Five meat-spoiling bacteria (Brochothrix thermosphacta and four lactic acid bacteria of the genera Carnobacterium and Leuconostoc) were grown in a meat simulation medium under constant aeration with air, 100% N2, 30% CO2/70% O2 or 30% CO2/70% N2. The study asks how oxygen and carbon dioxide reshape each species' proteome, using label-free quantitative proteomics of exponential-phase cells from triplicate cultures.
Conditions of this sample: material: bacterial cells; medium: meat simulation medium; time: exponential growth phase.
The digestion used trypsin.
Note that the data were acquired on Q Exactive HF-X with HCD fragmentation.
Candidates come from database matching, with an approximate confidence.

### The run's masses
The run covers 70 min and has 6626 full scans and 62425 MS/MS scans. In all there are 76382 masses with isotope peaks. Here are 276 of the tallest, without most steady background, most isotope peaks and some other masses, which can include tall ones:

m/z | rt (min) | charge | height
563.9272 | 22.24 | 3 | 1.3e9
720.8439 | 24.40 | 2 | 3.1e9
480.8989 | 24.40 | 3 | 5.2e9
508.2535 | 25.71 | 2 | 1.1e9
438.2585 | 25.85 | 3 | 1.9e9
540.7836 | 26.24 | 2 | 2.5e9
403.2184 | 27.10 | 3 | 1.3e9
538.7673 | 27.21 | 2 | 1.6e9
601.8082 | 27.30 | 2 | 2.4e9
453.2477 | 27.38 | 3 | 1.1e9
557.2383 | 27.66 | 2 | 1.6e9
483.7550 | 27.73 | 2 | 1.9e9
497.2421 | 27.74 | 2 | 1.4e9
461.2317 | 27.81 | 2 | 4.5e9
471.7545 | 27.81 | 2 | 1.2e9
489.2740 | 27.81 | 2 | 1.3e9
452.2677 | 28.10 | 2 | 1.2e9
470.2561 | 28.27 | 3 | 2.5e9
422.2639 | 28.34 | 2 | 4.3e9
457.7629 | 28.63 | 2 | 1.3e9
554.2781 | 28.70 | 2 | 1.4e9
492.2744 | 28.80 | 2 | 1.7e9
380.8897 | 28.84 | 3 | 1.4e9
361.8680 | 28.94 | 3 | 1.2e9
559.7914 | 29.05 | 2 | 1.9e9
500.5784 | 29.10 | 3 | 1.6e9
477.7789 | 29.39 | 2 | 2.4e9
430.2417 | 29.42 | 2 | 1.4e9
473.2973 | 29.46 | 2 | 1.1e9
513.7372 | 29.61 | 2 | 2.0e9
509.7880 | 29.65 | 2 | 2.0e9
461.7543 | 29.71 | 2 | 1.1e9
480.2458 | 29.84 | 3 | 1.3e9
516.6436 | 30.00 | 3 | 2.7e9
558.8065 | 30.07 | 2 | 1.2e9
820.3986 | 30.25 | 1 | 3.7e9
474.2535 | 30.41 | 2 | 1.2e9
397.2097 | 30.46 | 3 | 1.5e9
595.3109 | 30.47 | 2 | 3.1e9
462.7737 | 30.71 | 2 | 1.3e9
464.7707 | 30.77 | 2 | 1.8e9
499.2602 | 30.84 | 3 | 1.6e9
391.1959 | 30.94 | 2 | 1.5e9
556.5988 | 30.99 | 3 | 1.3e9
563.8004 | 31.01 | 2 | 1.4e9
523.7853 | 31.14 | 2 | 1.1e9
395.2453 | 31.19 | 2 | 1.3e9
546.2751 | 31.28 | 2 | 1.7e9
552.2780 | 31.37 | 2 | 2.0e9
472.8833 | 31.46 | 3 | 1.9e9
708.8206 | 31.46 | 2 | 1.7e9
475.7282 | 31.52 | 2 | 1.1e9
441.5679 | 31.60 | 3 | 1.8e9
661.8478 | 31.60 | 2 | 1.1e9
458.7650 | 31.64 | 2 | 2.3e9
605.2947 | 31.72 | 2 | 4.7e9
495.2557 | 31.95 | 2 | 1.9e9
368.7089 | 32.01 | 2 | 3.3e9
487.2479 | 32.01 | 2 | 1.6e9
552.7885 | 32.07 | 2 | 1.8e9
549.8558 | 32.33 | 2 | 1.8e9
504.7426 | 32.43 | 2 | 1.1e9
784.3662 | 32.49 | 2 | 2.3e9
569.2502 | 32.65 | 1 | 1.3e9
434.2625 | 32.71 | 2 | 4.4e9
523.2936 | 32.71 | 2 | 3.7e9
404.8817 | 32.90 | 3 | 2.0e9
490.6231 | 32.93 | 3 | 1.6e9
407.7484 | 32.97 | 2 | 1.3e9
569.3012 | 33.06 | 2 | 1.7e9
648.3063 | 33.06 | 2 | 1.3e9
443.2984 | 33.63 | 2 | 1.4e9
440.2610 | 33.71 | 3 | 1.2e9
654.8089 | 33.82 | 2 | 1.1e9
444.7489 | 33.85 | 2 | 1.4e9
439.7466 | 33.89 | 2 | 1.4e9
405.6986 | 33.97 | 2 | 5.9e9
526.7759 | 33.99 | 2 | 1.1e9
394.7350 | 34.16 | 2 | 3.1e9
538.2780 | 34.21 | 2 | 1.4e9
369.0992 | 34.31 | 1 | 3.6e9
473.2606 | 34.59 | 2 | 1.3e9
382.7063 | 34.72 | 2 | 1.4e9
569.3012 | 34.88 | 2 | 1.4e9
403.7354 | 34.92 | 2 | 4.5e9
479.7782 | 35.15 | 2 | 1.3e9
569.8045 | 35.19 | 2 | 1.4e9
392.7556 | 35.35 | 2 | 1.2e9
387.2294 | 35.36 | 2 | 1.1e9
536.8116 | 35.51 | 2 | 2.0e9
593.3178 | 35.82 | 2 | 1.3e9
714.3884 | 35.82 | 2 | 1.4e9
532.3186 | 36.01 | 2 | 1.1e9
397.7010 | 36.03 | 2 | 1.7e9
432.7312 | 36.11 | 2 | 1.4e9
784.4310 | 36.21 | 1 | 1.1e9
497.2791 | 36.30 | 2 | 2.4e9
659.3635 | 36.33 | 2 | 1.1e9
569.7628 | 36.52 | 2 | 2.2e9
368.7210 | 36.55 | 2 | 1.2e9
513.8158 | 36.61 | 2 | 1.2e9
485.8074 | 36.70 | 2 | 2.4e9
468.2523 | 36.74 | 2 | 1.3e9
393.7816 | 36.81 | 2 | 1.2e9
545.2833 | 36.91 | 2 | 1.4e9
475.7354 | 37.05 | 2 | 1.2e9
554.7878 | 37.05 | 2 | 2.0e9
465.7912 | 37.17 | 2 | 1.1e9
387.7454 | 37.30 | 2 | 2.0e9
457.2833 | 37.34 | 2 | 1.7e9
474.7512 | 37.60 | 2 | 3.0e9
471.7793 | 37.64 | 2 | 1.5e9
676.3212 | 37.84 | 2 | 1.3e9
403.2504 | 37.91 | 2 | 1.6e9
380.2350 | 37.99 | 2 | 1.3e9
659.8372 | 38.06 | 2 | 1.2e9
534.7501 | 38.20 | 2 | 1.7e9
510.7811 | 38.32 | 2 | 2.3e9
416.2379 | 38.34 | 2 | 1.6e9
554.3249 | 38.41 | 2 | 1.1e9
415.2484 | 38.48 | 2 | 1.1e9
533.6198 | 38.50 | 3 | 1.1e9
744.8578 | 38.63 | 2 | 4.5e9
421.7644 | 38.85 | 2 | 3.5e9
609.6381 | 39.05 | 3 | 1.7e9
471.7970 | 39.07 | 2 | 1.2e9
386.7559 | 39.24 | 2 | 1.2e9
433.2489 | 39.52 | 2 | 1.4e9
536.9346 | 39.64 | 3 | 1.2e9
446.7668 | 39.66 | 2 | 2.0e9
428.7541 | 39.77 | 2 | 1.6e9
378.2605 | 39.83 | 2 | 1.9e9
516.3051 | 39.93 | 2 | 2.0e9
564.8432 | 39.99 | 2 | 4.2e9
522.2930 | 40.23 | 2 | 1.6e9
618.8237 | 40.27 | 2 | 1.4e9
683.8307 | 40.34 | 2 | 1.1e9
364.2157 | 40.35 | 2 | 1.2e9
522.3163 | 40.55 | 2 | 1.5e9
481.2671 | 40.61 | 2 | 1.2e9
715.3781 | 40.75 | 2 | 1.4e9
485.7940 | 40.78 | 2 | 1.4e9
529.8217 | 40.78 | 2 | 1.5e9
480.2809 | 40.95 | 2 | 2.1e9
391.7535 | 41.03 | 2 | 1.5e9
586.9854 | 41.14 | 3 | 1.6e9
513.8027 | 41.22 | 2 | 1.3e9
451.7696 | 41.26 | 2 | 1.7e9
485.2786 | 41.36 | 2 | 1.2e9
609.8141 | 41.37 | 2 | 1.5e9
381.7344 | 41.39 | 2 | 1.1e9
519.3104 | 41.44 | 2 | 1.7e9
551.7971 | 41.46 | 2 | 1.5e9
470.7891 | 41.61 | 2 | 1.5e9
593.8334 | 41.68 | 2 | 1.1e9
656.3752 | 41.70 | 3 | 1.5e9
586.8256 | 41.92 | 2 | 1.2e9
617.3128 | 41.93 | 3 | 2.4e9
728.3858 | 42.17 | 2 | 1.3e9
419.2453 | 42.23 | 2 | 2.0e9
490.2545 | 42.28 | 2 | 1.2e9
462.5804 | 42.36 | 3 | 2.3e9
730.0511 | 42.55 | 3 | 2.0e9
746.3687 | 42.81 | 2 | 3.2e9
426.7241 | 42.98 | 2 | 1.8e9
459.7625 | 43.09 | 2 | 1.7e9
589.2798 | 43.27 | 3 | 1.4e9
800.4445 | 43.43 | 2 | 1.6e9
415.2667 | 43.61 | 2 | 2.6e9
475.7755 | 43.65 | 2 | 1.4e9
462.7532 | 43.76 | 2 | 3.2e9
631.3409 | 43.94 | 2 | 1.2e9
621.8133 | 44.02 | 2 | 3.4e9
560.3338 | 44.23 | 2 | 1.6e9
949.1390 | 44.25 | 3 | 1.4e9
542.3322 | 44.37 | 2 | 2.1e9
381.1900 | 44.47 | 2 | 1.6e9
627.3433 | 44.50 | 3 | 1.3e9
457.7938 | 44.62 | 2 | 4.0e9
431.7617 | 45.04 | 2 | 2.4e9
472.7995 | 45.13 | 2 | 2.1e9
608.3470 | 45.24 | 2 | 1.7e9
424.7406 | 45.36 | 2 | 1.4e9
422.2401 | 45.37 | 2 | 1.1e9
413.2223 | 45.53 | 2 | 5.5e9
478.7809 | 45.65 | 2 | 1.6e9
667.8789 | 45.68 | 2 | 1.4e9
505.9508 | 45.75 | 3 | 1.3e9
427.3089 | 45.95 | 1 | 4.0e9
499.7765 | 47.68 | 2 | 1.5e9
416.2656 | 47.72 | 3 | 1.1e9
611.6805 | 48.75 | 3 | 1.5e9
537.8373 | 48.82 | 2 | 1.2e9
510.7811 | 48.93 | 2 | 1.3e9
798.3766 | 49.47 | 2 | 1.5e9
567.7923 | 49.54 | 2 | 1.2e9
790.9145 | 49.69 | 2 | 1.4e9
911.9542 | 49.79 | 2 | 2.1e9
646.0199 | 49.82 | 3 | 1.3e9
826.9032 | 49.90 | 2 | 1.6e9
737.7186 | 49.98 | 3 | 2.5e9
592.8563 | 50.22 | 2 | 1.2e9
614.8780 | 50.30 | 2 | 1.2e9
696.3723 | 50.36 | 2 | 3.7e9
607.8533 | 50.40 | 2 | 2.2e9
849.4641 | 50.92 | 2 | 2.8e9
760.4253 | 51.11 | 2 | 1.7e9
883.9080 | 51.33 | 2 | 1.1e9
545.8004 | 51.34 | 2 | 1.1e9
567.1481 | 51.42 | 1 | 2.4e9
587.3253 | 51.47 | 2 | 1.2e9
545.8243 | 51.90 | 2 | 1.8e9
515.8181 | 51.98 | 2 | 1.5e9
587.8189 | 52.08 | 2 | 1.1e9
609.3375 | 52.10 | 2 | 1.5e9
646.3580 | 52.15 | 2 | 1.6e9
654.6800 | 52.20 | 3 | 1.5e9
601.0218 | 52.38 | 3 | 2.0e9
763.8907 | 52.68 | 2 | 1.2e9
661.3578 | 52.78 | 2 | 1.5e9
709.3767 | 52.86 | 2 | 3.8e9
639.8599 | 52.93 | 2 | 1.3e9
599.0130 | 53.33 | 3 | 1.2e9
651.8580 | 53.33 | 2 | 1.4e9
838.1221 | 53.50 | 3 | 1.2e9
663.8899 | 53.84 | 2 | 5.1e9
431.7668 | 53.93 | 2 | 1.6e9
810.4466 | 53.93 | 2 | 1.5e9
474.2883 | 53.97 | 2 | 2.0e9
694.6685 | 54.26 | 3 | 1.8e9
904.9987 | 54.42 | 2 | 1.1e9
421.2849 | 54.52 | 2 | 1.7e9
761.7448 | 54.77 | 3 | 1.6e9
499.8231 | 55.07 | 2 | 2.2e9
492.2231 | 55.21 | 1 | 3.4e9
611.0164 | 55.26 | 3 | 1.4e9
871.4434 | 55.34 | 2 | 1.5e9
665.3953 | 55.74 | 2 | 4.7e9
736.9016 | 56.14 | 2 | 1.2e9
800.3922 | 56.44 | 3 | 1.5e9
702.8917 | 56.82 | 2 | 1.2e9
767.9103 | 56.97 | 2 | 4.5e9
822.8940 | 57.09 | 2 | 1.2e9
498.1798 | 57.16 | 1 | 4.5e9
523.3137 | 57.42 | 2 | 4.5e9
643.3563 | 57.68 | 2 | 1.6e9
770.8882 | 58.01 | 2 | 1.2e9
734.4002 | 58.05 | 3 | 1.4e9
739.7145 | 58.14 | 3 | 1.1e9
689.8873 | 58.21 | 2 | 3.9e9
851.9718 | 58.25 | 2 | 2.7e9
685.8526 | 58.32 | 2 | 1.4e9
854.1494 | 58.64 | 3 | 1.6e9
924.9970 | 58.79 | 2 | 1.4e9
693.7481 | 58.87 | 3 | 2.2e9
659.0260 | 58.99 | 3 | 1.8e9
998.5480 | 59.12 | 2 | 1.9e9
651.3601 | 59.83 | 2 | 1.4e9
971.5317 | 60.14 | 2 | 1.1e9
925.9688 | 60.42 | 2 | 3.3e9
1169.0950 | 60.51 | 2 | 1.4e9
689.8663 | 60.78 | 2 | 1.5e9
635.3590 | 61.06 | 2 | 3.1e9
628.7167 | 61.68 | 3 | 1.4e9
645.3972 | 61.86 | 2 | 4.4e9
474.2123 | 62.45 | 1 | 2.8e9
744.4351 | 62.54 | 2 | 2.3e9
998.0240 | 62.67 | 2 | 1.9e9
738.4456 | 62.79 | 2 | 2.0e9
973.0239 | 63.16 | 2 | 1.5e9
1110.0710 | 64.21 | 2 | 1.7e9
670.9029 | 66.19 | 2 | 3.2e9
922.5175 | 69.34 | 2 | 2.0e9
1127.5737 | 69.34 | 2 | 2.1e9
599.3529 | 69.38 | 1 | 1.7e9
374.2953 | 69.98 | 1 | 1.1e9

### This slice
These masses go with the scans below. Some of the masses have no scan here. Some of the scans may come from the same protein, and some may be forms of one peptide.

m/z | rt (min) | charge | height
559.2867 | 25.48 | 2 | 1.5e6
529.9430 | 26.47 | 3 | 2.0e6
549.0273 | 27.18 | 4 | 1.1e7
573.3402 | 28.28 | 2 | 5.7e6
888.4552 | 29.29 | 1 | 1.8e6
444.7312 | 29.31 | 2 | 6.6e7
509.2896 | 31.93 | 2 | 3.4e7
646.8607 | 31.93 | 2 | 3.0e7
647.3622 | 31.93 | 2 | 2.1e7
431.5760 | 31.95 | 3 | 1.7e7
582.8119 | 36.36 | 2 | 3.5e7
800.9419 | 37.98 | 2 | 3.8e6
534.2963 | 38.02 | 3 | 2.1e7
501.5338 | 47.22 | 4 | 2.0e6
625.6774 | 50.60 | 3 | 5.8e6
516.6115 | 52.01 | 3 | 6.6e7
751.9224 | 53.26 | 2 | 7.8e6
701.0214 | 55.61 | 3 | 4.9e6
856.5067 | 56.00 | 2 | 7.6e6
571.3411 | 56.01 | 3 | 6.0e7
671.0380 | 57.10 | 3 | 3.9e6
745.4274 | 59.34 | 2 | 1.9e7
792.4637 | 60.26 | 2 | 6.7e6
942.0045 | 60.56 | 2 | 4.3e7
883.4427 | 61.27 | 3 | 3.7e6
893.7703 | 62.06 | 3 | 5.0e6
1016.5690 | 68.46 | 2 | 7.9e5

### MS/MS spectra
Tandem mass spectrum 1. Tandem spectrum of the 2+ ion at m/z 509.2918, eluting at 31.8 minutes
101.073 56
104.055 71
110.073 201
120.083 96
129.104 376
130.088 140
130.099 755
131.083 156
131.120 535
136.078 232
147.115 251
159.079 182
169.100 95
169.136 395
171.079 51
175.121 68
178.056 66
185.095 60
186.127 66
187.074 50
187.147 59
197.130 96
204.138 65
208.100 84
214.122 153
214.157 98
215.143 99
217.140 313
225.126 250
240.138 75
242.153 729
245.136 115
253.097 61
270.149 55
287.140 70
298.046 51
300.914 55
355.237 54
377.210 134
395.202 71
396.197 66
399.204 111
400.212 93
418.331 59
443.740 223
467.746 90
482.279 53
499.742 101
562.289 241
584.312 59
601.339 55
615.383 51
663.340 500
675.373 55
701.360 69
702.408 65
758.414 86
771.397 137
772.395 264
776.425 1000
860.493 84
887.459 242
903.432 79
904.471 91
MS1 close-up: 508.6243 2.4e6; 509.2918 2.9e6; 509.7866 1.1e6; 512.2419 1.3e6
Potential peptides:
1. LQLTGQTEK	99%
From: Septation ring formation regulator EzrA (ezrA, A0AAW9JUH8)
Fragment annotation: 101.073 Imm-Q, 129.104 y1-H2O, 130.088 y1-NH3, 147.115 y1, 214.157 a2, 225.126 b2-NH3, 242.153 b2, 287.140 internal TGQ, 355.237 b3, 377.210 y3, 443.740 y8-H2O++, 562.289 y5, 663.340 y6, 758.414 y7-H2O, 776.425 y7, 887.459 y8-NH3

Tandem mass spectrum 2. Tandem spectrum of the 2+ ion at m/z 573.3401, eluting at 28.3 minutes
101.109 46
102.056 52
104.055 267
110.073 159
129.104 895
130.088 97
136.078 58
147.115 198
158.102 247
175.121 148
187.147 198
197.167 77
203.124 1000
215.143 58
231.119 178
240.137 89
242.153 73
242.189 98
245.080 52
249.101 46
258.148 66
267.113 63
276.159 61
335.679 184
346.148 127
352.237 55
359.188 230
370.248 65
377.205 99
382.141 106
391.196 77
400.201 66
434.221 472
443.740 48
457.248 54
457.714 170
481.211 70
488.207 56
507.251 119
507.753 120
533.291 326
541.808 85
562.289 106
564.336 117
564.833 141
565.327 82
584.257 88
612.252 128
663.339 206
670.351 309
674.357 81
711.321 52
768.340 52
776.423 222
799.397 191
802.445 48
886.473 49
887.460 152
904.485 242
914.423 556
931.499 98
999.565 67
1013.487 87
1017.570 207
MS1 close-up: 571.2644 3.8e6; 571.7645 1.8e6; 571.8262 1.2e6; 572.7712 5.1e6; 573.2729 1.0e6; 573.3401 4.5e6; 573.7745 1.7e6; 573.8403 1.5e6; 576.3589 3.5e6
Relative to scan 1, the neutral mass is about 128.10 Da heavier. Recurring here: that scan's y1, y3, y5, y6 and y7. Shifted by that mass: scan 1's b2 to 370.248 (b3 here).
Potential peptides:
1. KLQLTGQTEK	99%
From: Septation ring formation regulator EzrA (ezrA, A0AAW9JUH8)
Fragment annotation: 101.109 a1, 102.056 Imm-E, 129.104 y1-H2O, 130.088 y1-NH3, 147.115 y1, 242.189 b2, 258.148 y2-H2O, 276.159 y2, 352.237 b3-H2O, 370.248 b3, 377.205 y3, 443.740 y8-H2O++, 562.289 y5, 564.336 precursor-H2O++, 663.339 y6, 776.423 y7, 886.473 y8-H2O, 887.460 y8-NH3, 904.485 y8, 999.565 b9, 1017.570 y9

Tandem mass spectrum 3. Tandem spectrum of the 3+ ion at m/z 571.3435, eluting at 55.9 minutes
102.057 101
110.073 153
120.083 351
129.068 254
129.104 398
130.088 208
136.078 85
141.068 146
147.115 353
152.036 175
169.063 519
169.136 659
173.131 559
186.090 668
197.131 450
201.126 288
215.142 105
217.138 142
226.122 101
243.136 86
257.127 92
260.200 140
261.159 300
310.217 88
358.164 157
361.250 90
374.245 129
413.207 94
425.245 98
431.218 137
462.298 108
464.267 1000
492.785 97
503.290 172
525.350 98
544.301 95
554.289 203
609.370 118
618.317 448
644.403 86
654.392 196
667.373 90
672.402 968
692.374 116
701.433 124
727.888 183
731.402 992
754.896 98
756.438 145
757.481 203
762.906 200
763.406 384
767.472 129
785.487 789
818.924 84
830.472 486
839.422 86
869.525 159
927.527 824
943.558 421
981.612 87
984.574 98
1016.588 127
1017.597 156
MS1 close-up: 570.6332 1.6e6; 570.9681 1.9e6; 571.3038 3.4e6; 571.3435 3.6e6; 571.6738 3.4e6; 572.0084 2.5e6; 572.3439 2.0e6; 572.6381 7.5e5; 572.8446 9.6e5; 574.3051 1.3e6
Potential peptides:
1. KLSLTEIPVIDEINK	99%
From: Septation ring formation regulator EzrA (ezrA, A0AAW9JUH8)
Fragment annotation: 102.057 Imm-E, 129.104 y1-H2O, 130.088 y1-NH3, 147.115 y1, 169.136 internal PV-CO, 173.131 internal LS-CO, 197.131 internal PV, 201.126 internal LS, 215.142 internal LT, 243.136 internal EI, 261.159 y2, 310.217 internal IPV, 358.164 internal IDE, 374.245 y3, 425.245 internal PVID, 431.218 internal SLTE, 464.267 y8++, 503.290 y4, 525.350 b5-H2O, 554.289 internal PVIDE, 618.317 y5, 644.403 a6, 654.392 b6-H2O, 667.373 internal PVIDEI, 672.402 b6, 731.402 y6, 767.472 b7-H2O, 785.487 b7, 830.472 y7, 927.527 y8, 981.612 b9
Probably co-isolated: GQAADNHFLFFTTLK, 3+, precursor 570.63. Ions: 186.090 b2, 257.127 b3, 260.200 y2, 361.250 y3, 462.298 y4, 609.370 y5, 756.438 y6, 869.525 y7, 1016.588 y8

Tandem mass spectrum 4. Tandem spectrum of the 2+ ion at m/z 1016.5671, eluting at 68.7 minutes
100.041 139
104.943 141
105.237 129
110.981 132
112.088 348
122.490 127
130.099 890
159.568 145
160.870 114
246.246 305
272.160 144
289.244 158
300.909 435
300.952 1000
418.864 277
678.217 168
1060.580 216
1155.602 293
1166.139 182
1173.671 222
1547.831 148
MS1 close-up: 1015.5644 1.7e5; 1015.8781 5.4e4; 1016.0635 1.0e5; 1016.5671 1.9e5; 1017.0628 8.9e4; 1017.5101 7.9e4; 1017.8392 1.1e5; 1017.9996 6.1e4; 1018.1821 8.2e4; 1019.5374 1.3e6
Potential peptides: no reliable match

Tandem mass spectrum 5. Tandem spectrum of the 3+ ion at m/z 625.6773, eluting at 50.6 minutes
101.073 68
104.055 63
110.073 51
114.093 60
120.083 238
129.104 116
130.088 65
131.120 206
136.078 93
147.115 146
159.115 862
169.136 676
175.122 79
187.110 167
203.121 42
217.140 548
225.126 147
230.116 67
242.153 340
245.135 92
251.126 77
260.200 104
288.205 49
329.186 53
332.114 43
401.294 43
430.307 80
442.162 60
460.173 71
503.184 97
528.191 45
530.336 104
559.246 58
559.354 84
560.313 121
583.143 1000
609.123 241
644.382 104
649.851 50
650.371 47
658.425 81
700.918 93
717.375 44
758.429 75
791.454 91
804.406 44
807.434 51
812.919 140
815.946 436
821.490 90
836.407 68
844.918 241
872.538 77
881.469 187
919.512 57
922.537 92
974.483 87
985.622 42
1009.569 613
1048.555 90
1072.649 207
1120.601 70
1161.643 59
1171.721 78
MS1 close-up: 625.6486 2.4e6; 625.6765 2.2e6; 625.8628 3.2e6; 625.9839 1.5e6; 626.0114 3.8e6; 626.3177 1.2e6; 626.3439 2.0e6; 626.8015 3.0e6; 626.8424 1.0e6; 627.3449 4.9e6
Potential peptides:
1. LMDDTQVSIDKVQAALK	99%
From: Septation ring formation regulator EzrA (ezrA, A0AAW9JUH8)
Fragment annotation: 101.073 Imm-Q, 104.055 Imm-M, 129.104 y1-H2O, 130.088 y1-NH3, 147.115 y1, 217.140 a2, 245.135 b2, 260.200 y2, 329.186 internal TQV, 332.114 internal DDT, 460.173 internal DDTQ, 530.336 y5, 700.918 y13++, 758.429 y14++, 807.434 y15-NH3++, 815.946 y15++, 872.538 y8, 881.469 y16++, 985.622 y9, 1072.649 y10, 1171.721 y11
Probably co-isolated: SVDM[Oxidation]QHLEQFNELLR, 3+, precursor 625.65. Ions: 175.122 y1, 187.110 b2, 288.205 y2, 401.294 y3, 644.382 y5, 791.454 y6, 919.512 y7, 1048.555 y8, 1161.643 y9

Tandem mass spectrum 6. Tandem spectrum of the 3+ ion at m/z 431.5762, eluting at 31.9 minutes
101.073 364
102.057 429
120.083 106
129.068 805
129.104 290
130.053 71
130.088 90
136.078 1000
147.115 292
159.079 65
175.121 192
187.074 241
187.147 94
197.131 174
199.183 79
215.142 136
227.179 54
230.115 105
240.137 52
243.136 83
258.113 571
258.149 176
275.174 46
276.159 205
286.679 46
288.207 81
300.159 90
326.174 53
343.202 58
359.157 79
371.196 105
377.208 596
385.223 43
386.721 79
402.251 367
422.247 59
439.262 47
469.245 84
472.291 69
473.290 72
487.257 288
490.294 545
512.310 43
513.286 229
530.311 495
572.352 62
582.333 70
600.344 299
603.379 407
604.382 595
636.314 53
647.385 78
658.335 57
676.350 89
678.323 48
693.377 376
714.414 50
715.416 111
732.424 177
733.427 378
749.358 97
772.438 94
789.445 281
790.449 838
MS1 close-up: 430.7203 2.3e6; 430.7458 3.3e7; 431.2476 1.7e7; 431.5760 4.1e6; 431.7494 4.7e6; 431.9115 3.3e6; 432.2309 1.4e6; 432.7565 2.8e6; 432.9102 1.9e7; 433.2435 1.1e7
Potential peptides:
1. KTQEIYQNIR	99%
From: Septation ring formation regulator EzrA (ezrA, A0AAW9JUH8)
Fragment annotation: 101.073 Imm-Q, 102.057 Imm-E, 136.078 Imm-Y, 175.121 y1, 288.207 y2, 385.223 y3-NH3, 402.251 y3, 469.245 b4-H2O, 487.257 b4, 513.286 y4-NH3, 530.311 y4, 572.352 a5, 582.333 b5-H2O, 600.344 b5, 676.350 y5-NH3, 693.377 y5
Probably co-isolated: AGEILTEK, 2+, precursor 430.75. Ions: 129.068 b2, 147.115 y1, 258.113 b3, 276.159 y2, 371.196 b4, 377.208 y3, 490.294 y4, 603.379 y5, 732.424 y6, 789.445 y7

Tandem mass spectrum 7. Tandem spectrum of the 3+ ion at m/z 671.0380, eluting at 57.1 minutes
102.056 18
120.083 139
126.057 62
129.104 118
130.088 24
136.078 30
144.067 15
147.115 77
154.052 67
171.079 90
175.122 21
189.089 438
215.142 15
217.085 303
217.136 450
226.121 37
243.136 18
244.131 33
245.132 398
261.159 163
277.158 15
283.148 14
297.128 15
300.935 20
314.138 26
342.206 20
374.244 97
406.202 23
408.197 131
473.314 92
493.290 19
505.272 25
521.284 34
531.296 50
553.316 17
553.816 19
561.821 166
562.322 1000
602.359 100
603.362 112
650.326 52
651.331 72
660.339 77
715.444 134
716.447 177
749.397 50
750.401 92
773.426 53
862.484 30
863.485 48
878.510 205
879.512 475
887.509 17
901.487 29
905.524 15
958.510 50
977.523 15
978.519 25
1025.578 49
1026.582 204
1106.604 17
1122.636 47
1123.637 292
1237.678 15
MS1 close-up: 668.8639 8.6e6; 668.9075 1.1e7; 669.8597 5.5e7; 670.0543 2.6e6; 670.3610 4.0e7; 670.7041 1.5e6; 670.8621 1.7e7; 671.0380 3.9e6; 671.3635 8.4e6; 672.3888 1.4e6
Potential peptides:
1. KLLTQSFSFGGALENLER isolated at M+1	90%
From: Septation ring formation regulator EzrA (ezrA, A0AAW9JUH8)
Fragment annotation: 102.056 Imm-E, 120.083 Imm-F, 175.122 y1, 531.296 y4, 660.339 y5, 773.426 y6, 887.509 b8-H2O, 901.487 y8, 905.524 b8, 958.510 y9, 1237.678 b12

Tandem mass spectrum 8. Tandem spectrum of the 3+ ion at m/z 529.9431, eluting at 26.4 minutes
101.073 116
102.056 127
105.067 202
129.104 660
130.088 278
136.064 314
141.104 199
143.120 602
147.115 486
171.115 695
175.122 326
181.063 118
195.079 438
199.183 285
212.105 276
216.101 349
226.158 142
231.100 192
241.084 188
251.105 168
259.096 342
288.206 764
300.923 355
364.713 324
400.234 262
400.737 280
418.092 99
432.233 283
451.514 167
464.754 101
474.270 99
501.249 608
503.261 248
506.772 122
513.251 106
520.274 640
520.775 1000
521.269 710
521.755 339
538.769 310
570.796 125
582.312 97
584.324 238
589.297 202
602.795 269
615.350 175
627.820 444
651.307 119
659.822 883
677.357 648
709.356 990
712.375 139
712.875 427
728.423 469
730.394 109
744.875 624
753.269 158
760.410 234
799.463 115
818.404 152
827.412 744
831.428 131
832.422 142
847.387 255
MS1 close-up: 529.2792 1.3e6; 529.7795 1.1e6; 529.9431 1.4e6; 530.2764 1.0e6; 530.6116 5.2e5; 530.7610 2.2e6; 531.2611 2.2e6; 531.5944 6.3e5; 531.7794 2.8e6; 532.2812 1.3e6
Potential peptides:
1. VAVNQATRPEEM[Oxidation]AR	90%
From: tRNA-dihydrouridine synthase (dusB, A0AAW9JYT3)
Fragment annotation: 101.073 Imm-Q, 102.056 Imm-E, 143.120 a2, 171.115 b2, 175.122 y1, 506.772 y9-CH4SO++, 538.769 y9++, 570.796 y10-CH4SO++, 602.795 y10++, 627.820 y11-CH4SO++, 651.307 y11-NH3++, 659.822 y11++, 677.357 y12-CH4SO++, 709.356 y12++, 712.875 y13-CH4SO++, 744.875 y13++

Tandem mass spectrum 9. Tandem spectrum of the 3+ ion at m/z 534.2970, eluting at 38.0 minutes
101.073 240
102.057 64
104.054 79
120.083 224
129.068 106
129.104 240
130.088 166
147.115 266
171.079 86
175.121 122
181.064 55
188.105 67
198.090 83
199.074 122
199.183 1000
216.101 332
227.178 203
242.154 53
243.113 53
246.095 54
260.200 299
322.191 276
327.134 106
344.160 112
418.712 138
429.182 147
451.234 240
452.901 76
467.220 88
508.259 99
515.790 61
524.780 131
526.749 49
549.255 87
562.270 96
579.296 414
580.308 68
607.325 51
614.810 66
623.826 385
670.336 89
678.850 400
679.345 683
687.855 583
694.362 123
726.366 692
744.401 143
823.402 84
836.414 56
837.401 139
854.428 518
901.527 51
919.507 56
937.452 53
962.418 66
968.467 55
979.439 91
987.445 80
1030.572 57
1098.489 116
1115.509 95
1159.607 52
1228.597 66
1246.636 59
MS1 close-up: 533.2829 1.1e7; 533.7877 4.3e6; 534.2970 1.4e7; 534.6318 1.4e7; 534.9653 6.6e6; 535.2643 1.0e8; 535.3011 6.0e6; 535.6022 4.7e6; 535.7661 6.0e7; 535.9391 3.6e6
Potential peptides:
1. LIQSEEENRLEIK	99%
From: Septation ring formation regulator EzrA (ezrA, A0AAW9JUH8)
Fragment annotation: 101.073 Imm-Q, 102.057 Imm-E, 129.104 y1-H2O, 130.088 y1-NH3, 147.115 y1, 188.105 internal QS-CO, 198.090 internal QS-H2O, 199.183 a2, 216.101 internal QS, 227.178 b2, 242.154 internal IQ, 260.200 y2, 515.790 y8++, 580.308 y9++, 614.810 y10-H2O++, 623.826 y10++, 678.850 y11-H2O++, 679.345 y11-NH3++, 687.855 y11++, 744.401 y12++, 901.527 y7, 1030.572 y8, 1159.607 y9, 1246.636 y10
Probably co-isolated: MNESVFEGR, 2+, precursor 534.75. Ions: 175.121 y1, 246.095 b2, 508.259 y4, 607.325 y5, 694.362 y6, 823.402 y7, 937.452 y8

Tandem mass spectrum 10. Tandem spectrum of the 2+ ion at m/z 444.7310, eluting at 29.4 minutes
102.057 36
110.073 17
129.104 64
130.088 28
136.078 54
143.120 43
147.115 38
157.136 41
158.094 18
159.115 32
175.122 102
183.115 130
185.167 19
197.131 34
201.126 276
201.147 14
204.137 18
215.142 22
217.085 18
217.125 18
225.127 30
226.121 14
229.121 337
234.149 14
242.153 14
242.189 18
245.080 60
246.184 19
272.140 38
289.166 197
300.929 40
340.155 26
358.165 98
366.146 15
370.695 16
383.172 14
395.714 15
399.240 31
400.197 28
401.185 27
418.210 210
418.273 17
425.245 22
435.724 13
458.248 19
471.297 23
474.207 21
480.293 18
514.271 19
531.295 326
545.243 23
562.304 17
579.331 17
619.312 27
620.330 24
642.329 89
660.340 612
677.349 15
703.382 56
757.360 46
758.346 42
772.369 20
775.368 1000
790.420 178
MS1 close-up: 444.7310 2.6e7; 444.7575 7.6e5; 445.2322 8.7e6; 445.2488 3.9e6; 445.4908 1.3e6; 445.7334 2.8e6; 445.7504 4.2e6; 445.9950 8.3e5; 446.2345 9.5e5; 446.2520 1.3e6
Potential peptides:
1. IDELENR	99%
From: Septation ring formation regulator EzrA (ezrA, A0AAW9JUH8)
Fragment annotation: 102.057 Imm-E, 158.094 y1-NH3, 175.122 y1, 201.126 a2, 217.085 internal DE-CO, 229.121 b2, 245.080 internal DE, 272.140 y2-NH3, 289.166 y2, 340.155 b3-H2O, 358.165 b3, 400.197 y3-H2O, 401.185 y3-NH3, 418.210 y3, 435.724 precursor-H2O++, 514.271 y4-NH3, 531.295 y4, 642.329 y5-H2O, 660.340 y5, 757.360 y6-H2O, 758.346 y6-NH3, 775.368 y6

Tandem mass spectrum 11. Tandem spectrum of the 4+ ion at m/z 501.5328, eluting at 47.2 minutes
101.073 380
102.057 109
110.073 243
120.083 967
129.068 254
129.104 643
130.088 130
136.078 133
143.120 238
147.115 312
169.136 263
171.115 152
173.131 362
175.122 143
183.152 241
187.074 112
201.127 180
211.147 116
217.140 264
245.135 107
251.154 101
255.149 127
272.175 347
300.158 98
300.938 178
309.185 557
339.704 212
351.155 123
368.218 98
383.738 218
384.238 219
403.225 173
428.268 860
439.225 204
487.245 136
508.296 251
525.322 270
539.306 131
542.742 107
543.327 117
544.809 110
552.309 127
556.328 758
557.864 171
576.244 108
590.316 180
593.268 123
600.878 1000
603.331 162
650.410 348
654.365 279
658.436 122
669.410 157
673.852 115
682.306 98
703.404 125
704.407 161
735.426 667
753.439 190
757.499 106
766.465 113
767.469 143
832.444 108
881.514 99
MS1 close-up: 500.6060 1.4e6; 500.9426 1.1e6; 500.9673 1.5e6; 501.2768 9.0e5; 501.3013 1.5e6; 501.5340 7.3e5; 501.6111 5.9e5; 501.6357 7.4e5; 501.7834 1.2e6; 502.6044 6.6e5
Compared with scan 5, this peptide measures about 128.09 Da heavier. Shared peaks include scan 5's b2 and y1. Shifted by that mass: that scan's y5 to 658.436 (y6 here).
Potential peptides:
1. LMDDTQVSIDKVQAALKK	90%
From: Septation ring formation regulator EzrA (ezrA, A0AAW9JUH8)
Fragment annotation: 101.073 Imm-Q, 129.104 y1-H2O, 130.088 y1-NH3, 147.115 y1, 217.140 a2, 245.135 b2, 576.244 b5, 600.878 y11++, 650.410 y12++, 658.436 y6, 757.499 y7
Probably co-isolated: HVTIGLGGPLQGVPR, 3+, precursor 500.97. Ions: 175.122 y1, 272.175 y2, 428.268 y4, 508.296 b5, 556.328 y5, 669.410 y6, 735.426 b8, 766.465 y7

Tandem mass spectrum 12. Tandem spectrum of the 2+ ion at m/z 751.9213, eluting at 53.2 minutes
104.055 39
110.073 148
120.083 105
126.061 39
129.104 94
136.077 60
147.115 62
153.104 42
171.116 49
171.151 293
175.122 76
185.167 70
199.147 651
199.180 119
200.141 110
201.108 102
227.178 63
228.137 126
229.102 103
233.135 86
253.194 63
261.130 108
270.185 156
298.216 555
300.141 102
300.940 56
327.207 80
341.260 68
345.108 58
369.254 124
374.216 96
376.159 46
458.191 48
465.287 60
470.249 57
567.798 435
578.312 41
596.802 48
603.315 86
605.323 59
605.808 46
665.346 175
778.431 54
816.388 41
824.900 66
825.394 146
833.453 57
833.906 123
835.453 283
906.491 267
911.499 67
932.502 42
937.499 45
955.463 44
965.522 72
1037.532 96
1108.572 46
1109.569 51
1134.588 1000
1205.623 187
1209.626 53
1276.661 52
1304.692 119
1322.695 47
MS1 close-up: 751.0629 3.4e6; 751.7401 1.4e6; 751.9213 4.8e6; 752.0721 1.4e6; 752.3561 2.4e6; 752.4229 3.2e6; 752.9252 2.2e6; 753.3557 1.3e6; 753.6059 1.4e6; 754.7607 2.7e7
Potential peptides:
1. VVVAPMAGISNAAFR	99%
From: tRNA-dihydrouridine synthase (dusB, A0AAW9JYT3)
Fragment annotation: 104.055 Imm-M, 120.083 Imm-F, 171.116 internal VA, 171.151 a2, 175.122 y1, 199.147 b2, 201.108 internal PM-CO, 229.102 internal PM, 270.185 internal VVA, 298.216 b3, 300.141 internal APM, 341.260 a4, 369.254 b4, 470.249 internal PMAGI, 567.798 y11++, 578.312 y5, 603.315 y12++, 665.346 y6, 778.431 y7, 835.453 y8, 906.491 y9, 1037.532 y10, 1134.588 y11, 1205.623 y12, 1304.692 y13

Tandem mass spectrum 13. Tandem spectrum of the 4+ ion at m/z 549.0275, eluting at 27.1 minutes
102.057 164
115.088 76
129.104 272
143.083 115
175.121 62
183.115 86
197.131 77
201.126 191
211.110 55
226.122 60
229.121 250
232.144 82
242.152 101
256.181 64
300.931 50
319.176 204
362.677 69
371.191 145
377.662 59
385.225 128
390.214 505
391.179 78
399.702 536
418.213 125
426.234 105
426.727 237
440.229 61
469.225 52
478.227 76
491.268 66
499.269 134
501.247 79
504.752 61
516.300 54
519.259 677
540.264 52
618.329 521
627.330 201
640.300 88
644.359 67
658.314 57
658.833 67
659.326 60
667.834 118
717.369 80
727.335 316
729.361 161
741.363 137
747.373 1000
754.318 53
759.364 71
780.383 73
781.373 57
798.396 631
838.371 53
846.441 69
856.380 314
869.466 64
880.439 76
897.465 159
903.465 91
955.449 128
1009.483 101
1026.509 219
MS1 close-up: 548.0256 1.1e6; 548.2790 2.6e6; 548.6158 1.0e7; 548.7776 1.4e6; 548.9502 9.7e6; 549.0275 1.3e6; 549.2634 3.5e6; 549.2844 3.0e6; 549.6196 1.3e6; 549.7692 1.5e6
Potential peptides: none found

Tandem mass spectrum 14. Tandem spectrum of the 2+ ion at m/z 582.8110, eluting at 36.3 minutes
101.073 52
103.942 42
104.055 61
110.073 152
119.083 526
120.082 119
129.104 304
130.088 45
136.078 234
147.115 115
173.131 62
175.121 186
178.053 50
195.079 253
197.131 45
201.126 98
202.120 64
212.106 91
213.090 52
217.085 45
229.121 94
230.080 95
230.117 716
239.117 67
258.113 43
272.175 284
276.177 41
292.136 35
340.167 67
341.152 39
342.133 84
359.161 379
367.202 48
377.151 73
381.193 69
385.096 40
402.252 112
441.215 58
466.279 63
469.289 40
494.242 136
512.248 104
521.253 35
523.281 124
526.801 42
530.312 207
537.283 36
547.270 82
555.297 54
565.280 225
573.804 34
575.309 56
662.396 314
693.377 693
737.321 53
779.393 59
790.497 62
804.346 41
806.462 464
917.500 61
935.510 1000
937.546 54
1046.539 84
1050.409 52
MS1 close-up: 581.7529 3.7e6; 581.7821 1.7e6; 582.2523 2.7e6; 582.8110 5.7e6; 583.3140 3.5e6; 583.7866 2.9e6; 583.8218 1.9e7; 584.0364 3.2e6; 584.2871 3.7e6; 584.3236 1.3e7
Relative to scan 6, the neutral mass is about 128.10 Da lighter. Recurring here: scan 6's y1, y3, y4 and y5. Moved by the same mass: that scan's b4 to 359.161 (b3 here).
Potential peptides:
1. TQEIYQNIR	99%
From: Septation ring formation regulator EzrA (ezrA, A0AAW9JUH8)
Fragment annotation: 101.073 Imm-Q, 136.078 Imm-Y, 175.121 y1, 202.120 a2, 212.106 b2-H2O, 213.090 b2-NH3, 230.117 b2, 258.113 internal QE, 292.136 internal YQ, 341.152 b3-H2O, 342.133 b3-NH3, 359.161 b3, 402.252 y3, 523.281 y8-H2O++, 530.312 y4, 573.804 precursor-H2O++, 693.377 y5, 806.462 y6, 917.500 y7-H2O, 935.510 y7, 1046.539 y8-NH3

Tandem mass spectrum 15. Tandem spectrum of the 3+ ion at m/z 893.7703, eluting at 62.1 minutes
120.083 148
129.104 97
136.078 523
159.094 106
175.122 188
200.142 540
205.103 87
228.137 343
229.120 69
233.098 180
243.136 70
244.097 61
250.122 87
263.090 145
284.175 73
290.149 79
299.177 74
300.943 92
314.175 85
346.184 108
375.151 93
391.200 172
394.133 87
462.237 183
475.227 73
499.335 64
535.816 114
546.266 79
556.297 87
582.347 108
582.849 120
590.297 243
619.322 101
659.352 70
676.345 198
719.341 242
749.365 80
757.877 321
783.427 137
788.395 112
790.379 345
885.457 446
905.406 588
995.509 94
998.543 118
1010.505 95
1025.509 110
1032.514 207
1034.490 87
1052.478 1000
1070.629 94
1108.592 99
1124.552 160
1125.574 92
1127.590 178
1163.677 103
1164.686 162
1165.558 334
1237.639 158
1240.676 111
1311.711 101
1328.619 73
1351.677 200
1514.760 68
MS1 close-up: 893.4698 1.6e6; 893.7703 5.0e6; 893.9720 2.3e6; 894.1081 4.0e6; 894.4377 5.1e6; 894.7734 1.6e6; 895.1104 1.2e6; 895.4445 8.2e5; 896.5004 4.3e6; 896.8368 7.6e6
Potential peptides:
1. NIATVHFPDIENYLFDAEQATDR	99%
From: Septation ring formation regulator EzrA (ezrA, A0AAW9JUH8)
Fragment annotation: 120.083 Imm-F, 136.078 Imm-Y, 175.122 y1, 200.142 a2, 228.137 b2, 229.120 internal DI, 243.136 internal IE, 244.097 internal EN, 290.149 y2, 299.177 b3, 391.200 y3, 462.237 y4, 590.297 y5, 619.322 b11++, 676.345 b12++, 719.341 y6, 749.365 b13-NH3++, 757.877 b13++, 783.427 b7, 790.379 y7, 905.406 y8, 995.509 b9, 1052.478 y9, 1108.592 b10, 1165.558 y10, 1237.639 b11, 1328.619 y11, 1351.677 b12, 1514.760 b13
Probably co-isolated: TMLEALEIPFEIDHK, 2+, precursor 893.47. Ions: 233.098 b2, 284.175 y2, 346.184 b3, 475.227 b4, 546.266 b5, 659.352 b6, 788.395 b7, 885.457 y7, 998.543 y8, 1127.590 y9, 1240.676 y10, 1311.711 y11

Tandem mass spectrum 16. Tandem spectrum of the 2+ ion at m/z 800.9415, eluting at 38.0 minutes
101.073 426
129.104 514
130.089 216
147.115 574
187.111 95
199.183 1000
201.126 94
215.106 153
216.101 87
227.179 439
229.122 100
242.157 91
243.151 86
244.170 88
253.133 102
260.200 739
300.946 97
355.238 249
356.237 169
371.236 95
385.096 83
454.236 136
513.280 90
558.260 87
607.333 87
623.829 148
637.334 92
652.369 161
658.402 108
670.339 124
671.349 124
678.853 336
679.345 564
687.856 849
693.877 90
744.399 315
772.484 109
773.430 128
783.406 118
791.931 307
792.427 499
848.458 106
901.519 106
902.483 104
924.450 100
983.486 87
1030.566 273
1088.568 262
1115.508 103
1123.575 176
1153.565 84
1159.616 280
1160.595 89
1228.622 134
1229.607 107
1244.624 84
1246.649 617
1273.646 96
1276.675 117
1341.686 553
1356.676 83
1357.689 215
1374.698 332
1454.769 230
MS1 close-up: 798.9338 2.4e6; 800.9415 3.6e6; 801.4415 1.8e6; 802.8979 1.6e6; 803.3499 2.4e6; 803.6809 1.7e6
The same neutral mass as scan 9, at another charge and at about the same time. Recurring here: scan 9's y2, y7, y8, y9, y10, y10++, y11++ and y12++.
Potential peptides:
1. LIQSEEENRLEIK	99%
From: Septation ring formation regulator EzrA (ezrA, A0AAW9JUH8)
Fragment annotation: 101.073 Imm-Q, 129.104 y1-H2O, 130.089 y1-NH3, 147.115 y1, 199.183 a2, 216.101 internal QS, 227.179 b2, 260.200 y2, 355.238 b3, 371.236 y3-H2O, 623.829 y10++, 671.349 b11++, 678.853 y11-H2O++, 679.345 y11-NH3++, 687.856 y11++, 744.399 y12++, 772.484 y6, 791.931 precursor-H2O++, 792.427 precursor-NH3++, 901.519 y7, 1030.566 y8, 1159.616 y9, 1228.622 y10-H2O, 1229.607 y10-NH3, 1246.649 y10, 1341.686 b11, 1357.689 y11-NH3, 1374.698 y11, 1454.769 b12

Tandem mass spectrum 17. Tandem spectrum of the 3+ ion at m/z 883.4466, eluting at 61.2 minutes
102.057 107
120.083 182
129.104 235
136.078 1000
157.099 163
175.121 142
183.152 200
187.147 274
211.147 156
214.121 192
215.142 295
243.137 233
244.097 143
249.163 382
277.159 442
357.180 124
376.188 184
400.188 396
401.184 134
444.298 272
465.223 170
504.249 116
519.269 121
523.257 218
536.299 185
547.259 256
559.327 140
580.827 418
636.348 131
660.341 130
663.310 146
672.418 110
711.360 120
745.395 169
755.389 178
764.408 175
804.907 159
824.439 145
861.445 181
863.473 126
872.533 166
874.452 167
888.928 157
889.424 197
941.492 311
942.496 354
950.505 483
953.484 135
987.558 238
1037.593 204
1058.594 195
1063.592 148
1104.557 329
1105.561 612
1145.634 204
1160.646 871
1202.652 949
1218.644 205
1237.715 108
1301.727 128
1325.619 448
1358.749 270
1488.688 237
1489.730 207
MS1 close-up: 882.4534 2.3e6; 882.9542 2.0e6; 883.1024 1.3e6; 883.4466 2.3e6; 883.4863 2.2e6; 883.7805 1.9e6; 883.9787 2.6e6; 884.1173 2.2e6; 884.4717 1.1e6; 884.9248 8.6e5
Potential peptides:
1. TLDMLHIEENEYPLSVQIFGGDK	99%
From: tRNA-dihydrouridine synthase (dusB, A0AAW9JYT3)
Fragment annotation: 102.057 Imm-E, 120.083 Imm-F, 129.104 y1-H2O, 136.078 Imm-Y, 187.147 a2, 215.142 b2, 376.188 y4, 523.257 y5, 580.827 y11++, 636.348 y6, 663.310 b11++, 711.360 b6, 764.408 y7, 824.439 b7, 863.473 y8, 950.505 y9, 953.484 b8, 1063.592 y10, 1160.646 y11, 1325.619 b11, 1488.688 b12

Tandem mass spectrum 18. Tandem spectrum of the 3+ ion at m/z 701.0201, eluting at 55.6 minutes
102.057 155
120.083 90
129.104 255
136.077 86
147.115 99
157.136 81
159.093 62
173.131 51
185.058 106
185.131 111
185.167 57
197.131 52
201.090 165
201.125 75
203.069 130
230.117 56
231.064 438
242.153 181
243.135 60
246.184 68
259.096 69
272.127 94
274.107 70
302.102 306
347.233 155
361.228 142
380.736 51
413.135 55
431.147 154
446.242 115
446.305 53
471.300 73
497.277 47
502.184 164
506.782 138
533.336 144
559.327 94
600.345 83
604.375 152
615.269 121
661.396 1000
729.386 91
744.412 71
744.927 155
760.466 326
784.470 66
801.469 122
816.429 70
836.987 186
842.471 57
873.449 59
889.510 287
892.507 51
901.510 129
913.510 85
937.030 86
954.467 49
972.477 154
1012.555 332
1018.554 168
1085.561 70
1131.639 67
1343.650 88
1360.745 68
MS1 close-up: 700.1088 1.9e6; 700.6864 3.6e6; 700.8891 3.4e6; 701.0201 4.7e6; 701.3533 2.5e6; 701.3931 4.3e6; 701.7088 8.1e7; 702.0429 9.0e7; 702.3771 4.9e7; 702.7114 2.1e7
Potential peptides:
1. IGWDSDHVFAVENALAAER isolated at M+1	60%
From: tRNA-dihydrouridine synthase (dusB, A0AAW9JYT3), if the peptide is right
Fragment annotation: 120.083 Imm-F, 159.093 Imm-W, 446.242 y4, 559.327 y5, 744.412 y7, 873.449 y8, 954.467 b18-H2O++

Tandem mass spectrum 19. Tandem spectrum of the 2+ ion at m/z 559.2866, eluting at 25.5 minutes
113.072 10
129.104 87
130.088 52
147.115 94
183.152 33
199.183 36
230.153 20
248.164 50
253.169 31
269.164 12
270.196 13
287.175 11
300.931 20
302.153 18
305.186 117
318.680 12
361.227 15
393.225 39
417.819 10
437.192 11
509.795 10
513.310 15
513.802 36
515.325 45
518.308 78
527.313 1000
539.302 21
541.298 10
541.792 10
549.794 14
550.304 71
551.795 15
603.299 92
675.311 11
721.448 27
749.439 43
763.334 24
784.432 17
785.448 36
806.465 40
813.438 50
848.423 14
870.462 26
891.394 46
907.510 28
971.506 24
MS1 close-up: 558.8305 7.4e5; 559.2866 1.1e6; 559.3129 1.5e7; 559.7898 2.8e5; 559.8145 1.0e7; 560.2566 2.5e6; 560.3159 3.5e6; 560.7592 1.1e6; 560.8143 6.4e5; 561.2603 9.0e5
Potential peptides:
1. LIQSEEENR	90%
From: Septation ring formation regulator EzrA (ezrA, A0AAW9JUH8)
Fragment annotation: 199.183 a2, 437.192 y7-H2O++, 763.334 y6, 891.394 y7

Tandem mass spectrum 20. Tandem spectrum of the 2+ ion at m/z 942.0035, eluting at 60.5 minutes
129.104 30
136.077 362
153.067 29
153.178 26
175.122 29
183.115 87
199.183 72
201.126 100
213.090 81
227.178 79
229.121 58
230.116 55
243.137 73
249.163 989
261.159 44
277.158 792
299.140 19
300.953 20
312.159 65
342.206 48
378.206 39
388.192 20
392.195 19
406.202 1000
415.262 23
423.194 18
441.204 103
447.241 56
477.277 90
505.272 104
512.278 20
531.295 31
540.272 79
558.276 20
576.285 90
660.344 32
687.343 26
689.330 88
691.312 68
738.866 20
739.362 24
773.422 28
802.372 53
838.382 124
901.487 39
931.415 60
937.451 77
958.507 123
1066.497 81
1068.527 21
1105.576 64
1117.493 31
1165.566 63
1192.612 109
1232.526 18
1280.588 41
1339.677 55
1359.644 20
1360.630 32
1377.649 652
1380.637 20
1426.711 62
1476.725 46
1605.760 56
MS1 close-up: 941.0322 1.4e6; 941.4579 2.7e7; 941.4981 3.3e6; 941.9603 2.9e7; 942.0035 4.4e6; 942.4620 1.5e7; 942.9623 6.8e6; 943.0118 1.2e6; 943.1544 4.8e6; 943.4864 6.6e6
Potential peptides:
1. LLTQSFSFGGALENLER isolated at M+1	90%
From: Septation ring formation regulator EzrA (ezrA, A0AAW9JUH8)
Fragment annotation: 175.122 y1, 199.183 a2, 227.178 b2, 531.295 y4, 660.344 y5, 773.422 y6, 901.487 y8, 958.507 y9, 1105.576 y10, 1192.612 y11, 1339.677 y12, 1426.711 y13

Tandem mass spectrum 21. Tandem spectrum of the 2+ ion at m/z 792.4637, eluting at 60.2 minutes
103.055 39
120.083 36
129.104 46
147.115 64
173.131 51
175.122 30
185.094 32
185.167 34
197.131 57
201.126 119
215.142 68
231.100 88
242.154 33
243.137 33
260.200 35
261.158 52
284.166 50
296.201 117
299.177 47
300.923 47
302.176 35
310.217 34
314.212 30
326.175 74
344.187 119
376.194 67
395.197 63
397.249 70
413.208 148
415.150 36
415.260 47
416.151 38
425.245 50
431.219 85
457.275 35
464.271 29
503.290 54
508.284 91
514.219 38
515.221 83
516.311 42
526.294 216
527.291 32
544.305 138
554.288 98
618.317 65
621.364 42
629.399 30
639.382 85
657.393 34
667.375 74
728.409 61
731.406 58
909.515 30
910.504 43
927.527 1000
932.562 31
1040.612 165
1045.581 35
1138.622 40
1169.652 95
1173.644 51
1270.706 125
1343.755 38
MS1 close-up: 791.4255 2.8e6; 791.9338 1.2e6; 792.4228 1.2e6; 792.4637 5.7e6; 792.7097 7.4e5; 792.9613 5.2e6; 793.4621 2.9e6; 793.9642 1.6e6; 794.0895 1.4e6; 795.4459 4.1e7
Compared with scan 3, this peptide measures about 128.10 Da lighter. The peaks in common include that scan's y1, y2, y4, y5, y6, y8 and y8++. Moved by the same mass: scan 3's b6 to 544.305 (b5 here), b7 to 657.393 (b6 here).
Potential peptides:
1. LSLTEIPVIDEINK	90%
From: Septation ring formation regulator EzrA (ezrA, A0AAW9JUH8)
Fragment annotation: 129.104 y1-H2O, 147.115 y1, 173.131 a2, 197.131 internal PV, 201.126 b2, 215.142 internal LT, 231.100 internal TE, 243.137 internal EI, 261.158 y2, 284.166 internal SLT-H2O, 296.201 b3-H2O, 302.176 internal SLT, 310.217 internal IPV, 314.212 b3, 326.175 internal LTE-H2O, 344.187 internal LTE, 397.249 b4-H2O, 415.260 b4, 425.245 internal PVID, 431.219 internal SLTE, 464.271 y8++, 503.290 y4, 516.311 a5, 526.294 b5-H2O, 544.305 b5, 554.288 internal PVIDE, 618.317 y5, 629.399 a6, 639.382 b6-H2O, 657.393 b6, 667.375 internal PVIDEI, 731.406 y6, 909.515 y8-H2O, 910.504 y8-NH3, 927.527 y8, 1040.612 y9, 1169.652 y10, 1270.706 y11
Probably co-isolated: IQGIGAGFIPEVLDR, 2+, precursor 792.95. Ions: 175.122 y1, 242.154 b2, 299.177 b3, 1045.581 y9, 1173.644 y11, 1343.755 y13

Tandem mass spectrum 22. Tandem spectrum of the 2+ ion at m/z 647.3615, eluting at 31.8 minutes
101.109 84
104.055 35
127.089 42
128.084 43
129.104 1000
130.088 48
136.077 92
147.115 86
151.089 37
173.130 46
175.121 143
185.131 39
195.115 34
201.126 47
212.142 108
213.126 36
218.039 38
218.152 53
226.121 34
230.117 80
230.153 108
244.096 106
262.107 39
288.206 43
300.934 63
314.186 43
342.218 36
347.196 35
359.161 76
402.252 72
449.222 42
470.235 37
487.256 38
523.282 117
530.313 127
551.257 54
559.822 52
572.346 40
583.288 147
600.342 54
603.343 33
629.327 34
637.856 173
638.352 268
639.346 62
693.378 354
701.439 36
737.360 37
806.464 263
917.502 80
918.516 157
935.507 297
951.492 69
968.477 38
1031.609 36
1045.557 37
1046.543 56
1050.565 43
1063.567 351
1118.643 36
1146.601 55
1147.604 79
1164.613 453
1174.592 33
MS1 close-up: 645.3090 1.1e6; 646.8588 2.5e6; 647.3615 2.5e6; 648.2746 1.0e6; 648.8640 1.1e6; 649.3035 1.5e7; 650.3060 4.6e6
Potential peptides:
1. KTQEIYQNIR isolated at M+1	99%
From: Septation ring formation regulator EzrA (ezrA, A0AAW9JUH8)
Fragment annotation: 101.109 a1, 136.077 Imm-Y, 175.121 y1, 212.142 b2-H2O, 213.126 b2-NH3, 230.117 internal TQ, 230.153 b2, 288.206 y2, 347.196 y5++, 359.161 internal TQE, 402.252 y3, 470.235 b4-NH3, 487.256 b4, 523.282 y8-H2O++, 530.313 y4, 572.346 a5, 600.342 b5, 637.856 precursor-H2O++, 638.352 precursor-NH3++, 693.378 y5, 806.464 y6, 917.502 y7-H2O, 935.507 y7, 1045.557 y8-H2O, 1046.543 y8-NH3, 1063.567 y8, 1146.601 y9-H2O, 1147.604 y9-NH3, 1164.613 y9

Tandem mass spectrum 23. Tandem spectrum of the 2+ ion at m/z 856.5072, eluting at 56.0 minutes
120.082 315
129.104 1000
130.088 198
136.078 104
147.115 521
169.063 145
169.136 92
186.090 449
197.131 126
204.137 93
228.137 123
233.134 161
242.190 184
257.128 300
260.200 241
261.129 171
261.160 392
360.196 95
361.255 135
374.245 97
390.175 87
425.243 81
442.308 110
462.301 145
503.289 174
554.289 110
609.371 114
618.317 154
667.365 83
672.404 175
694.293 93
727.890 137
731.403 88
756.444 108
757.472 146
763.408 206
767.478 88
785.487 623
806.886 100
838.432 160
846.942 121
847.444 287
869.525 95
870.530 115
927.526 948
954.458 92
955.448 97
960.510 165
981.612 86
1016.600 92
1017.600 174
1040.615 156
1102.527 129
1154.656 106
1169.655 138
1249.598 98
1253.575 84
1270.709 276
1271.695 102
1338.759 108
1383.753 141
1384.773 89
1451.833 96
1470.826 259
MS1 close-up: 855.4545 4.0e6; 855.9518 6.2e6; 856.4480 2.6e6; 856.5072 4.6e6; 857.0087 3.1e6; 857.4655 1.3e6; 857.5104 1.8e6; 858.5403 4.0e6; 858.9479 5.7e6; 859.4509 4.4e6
The same neutral mass as scan 3, in a different charge state and at about the same time. Shared peaks include that scan's b9, y1, y2, y3, y4, y5, y6 and y8.
Potential peptides:
1. KLSLTEIPVIDEINK	99%
From: Septation ring formation regulator EzrA (ezrA, A0AAW9JUH8)
Fragment annotation: 129.104 y1-H2O, 130.088 y1-NH3, 147.115 y1, 169.136 internal PV-CO, 197.131 internal PV, 228.137 internal IN, 242.190 b2, 261.160 y2, 374.245 y3, 425.243 internal PVID, 442.308 b4, 503.289 y4, 554.289 internal PVIDE, 618.317 y5, 672.404 b6, 731.403 y6, 767.478 b7-H2O, 785.487 b7, 927.526 y8, 981.612 b9, 1040.615 y9, 1169.655 y10, 1270.709 y11, 1338.759 b12, 1470.826 y13

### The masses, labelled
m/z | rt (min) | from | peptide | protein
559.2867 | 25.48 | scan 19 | LIQSEEENR | ezrA
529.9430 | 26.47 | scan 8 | VAVNQATRPEEM[Oxidation]AR | dusB
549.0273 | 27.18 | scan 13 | unlabelled | -
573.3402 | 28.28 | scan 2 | KLQLTGQTEK | ezrA
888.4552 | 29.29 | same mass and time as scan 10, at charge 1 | IDELENR | ezrA
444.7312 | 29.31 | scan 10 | IDELENR | ezrA
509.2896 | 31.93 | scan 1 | LQLTGQTEK | ezrA
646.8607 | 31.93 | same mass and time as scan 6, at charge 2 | KTQEIYQNIR | ezrA
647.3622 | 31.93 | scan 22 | KTQEIYQNIR isolated at M+1 | ezrA
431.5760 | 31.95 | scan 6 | KTQEIYQNIR | ezrA
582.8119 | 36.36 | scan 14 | TQEIYQNIR | ezrA
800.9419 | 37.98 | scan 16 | LIQSEEENRLEIK | ezrA
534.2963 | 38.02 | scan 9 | LIQSEEENRLEIK | ezrA
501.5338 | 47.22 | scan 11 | LMDDTQVSIDKVQAALKK | ezrA
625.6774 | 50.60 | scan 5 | LMDDTQVSIDKVQAALK | ezrA
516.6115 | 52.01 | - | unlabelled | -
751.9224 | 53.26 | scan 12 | VVVAPMAGISNAAFR | dusB
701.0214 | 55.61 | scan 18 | IGWDSDHVFAVENALAAER isolated at M+1 (uncertain) | dusB, if the peptide is right
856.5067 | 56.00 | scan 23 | KLSLTEIPVIDEINK | ezrA
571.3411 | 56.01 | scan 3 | KLSLTEIPVIDEINK | ezrA
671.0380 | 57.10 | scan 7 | KLLTQSFSFGGALENLER isolated at M+1 | ezrA
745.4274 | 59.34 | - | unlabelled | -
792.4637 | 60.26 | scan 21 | LSLTEIPVIDEINK | ezrA
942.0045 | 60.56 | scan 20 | LLTQSFSFGGALENLER isolated at M+1 | ezrA
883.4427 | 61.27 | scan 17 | TLDMLHIEENEYPLSVQIFGGDK | dusB
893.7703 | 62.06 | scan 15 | NIATVHFPDIENYLFDAEQATDR | ezrA
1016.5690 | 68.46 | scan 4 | unlabelled | -

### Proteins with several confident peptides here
- Scans 1, 2, 3, 5, 6, 7, 9, 10, 11, 14, 15, 16, 19, 20, 21, 22 and 23: 14 peptides of Septation ring formation regulator EzrA (ezrA, A0AAW9JUH8). These scans cover residues 32-53, 56-65, 76-98, 114-154 and 156-173 of its 571 residues.
- Scans 8, 12 and 17: 3 peptides of tRNA-dihydrouridine synthase (dusB, A0AAW9JYT3). These scans cover residues 13-27, 55-77 and 300-313 of its 331 residues. Scan 18 may belong here too.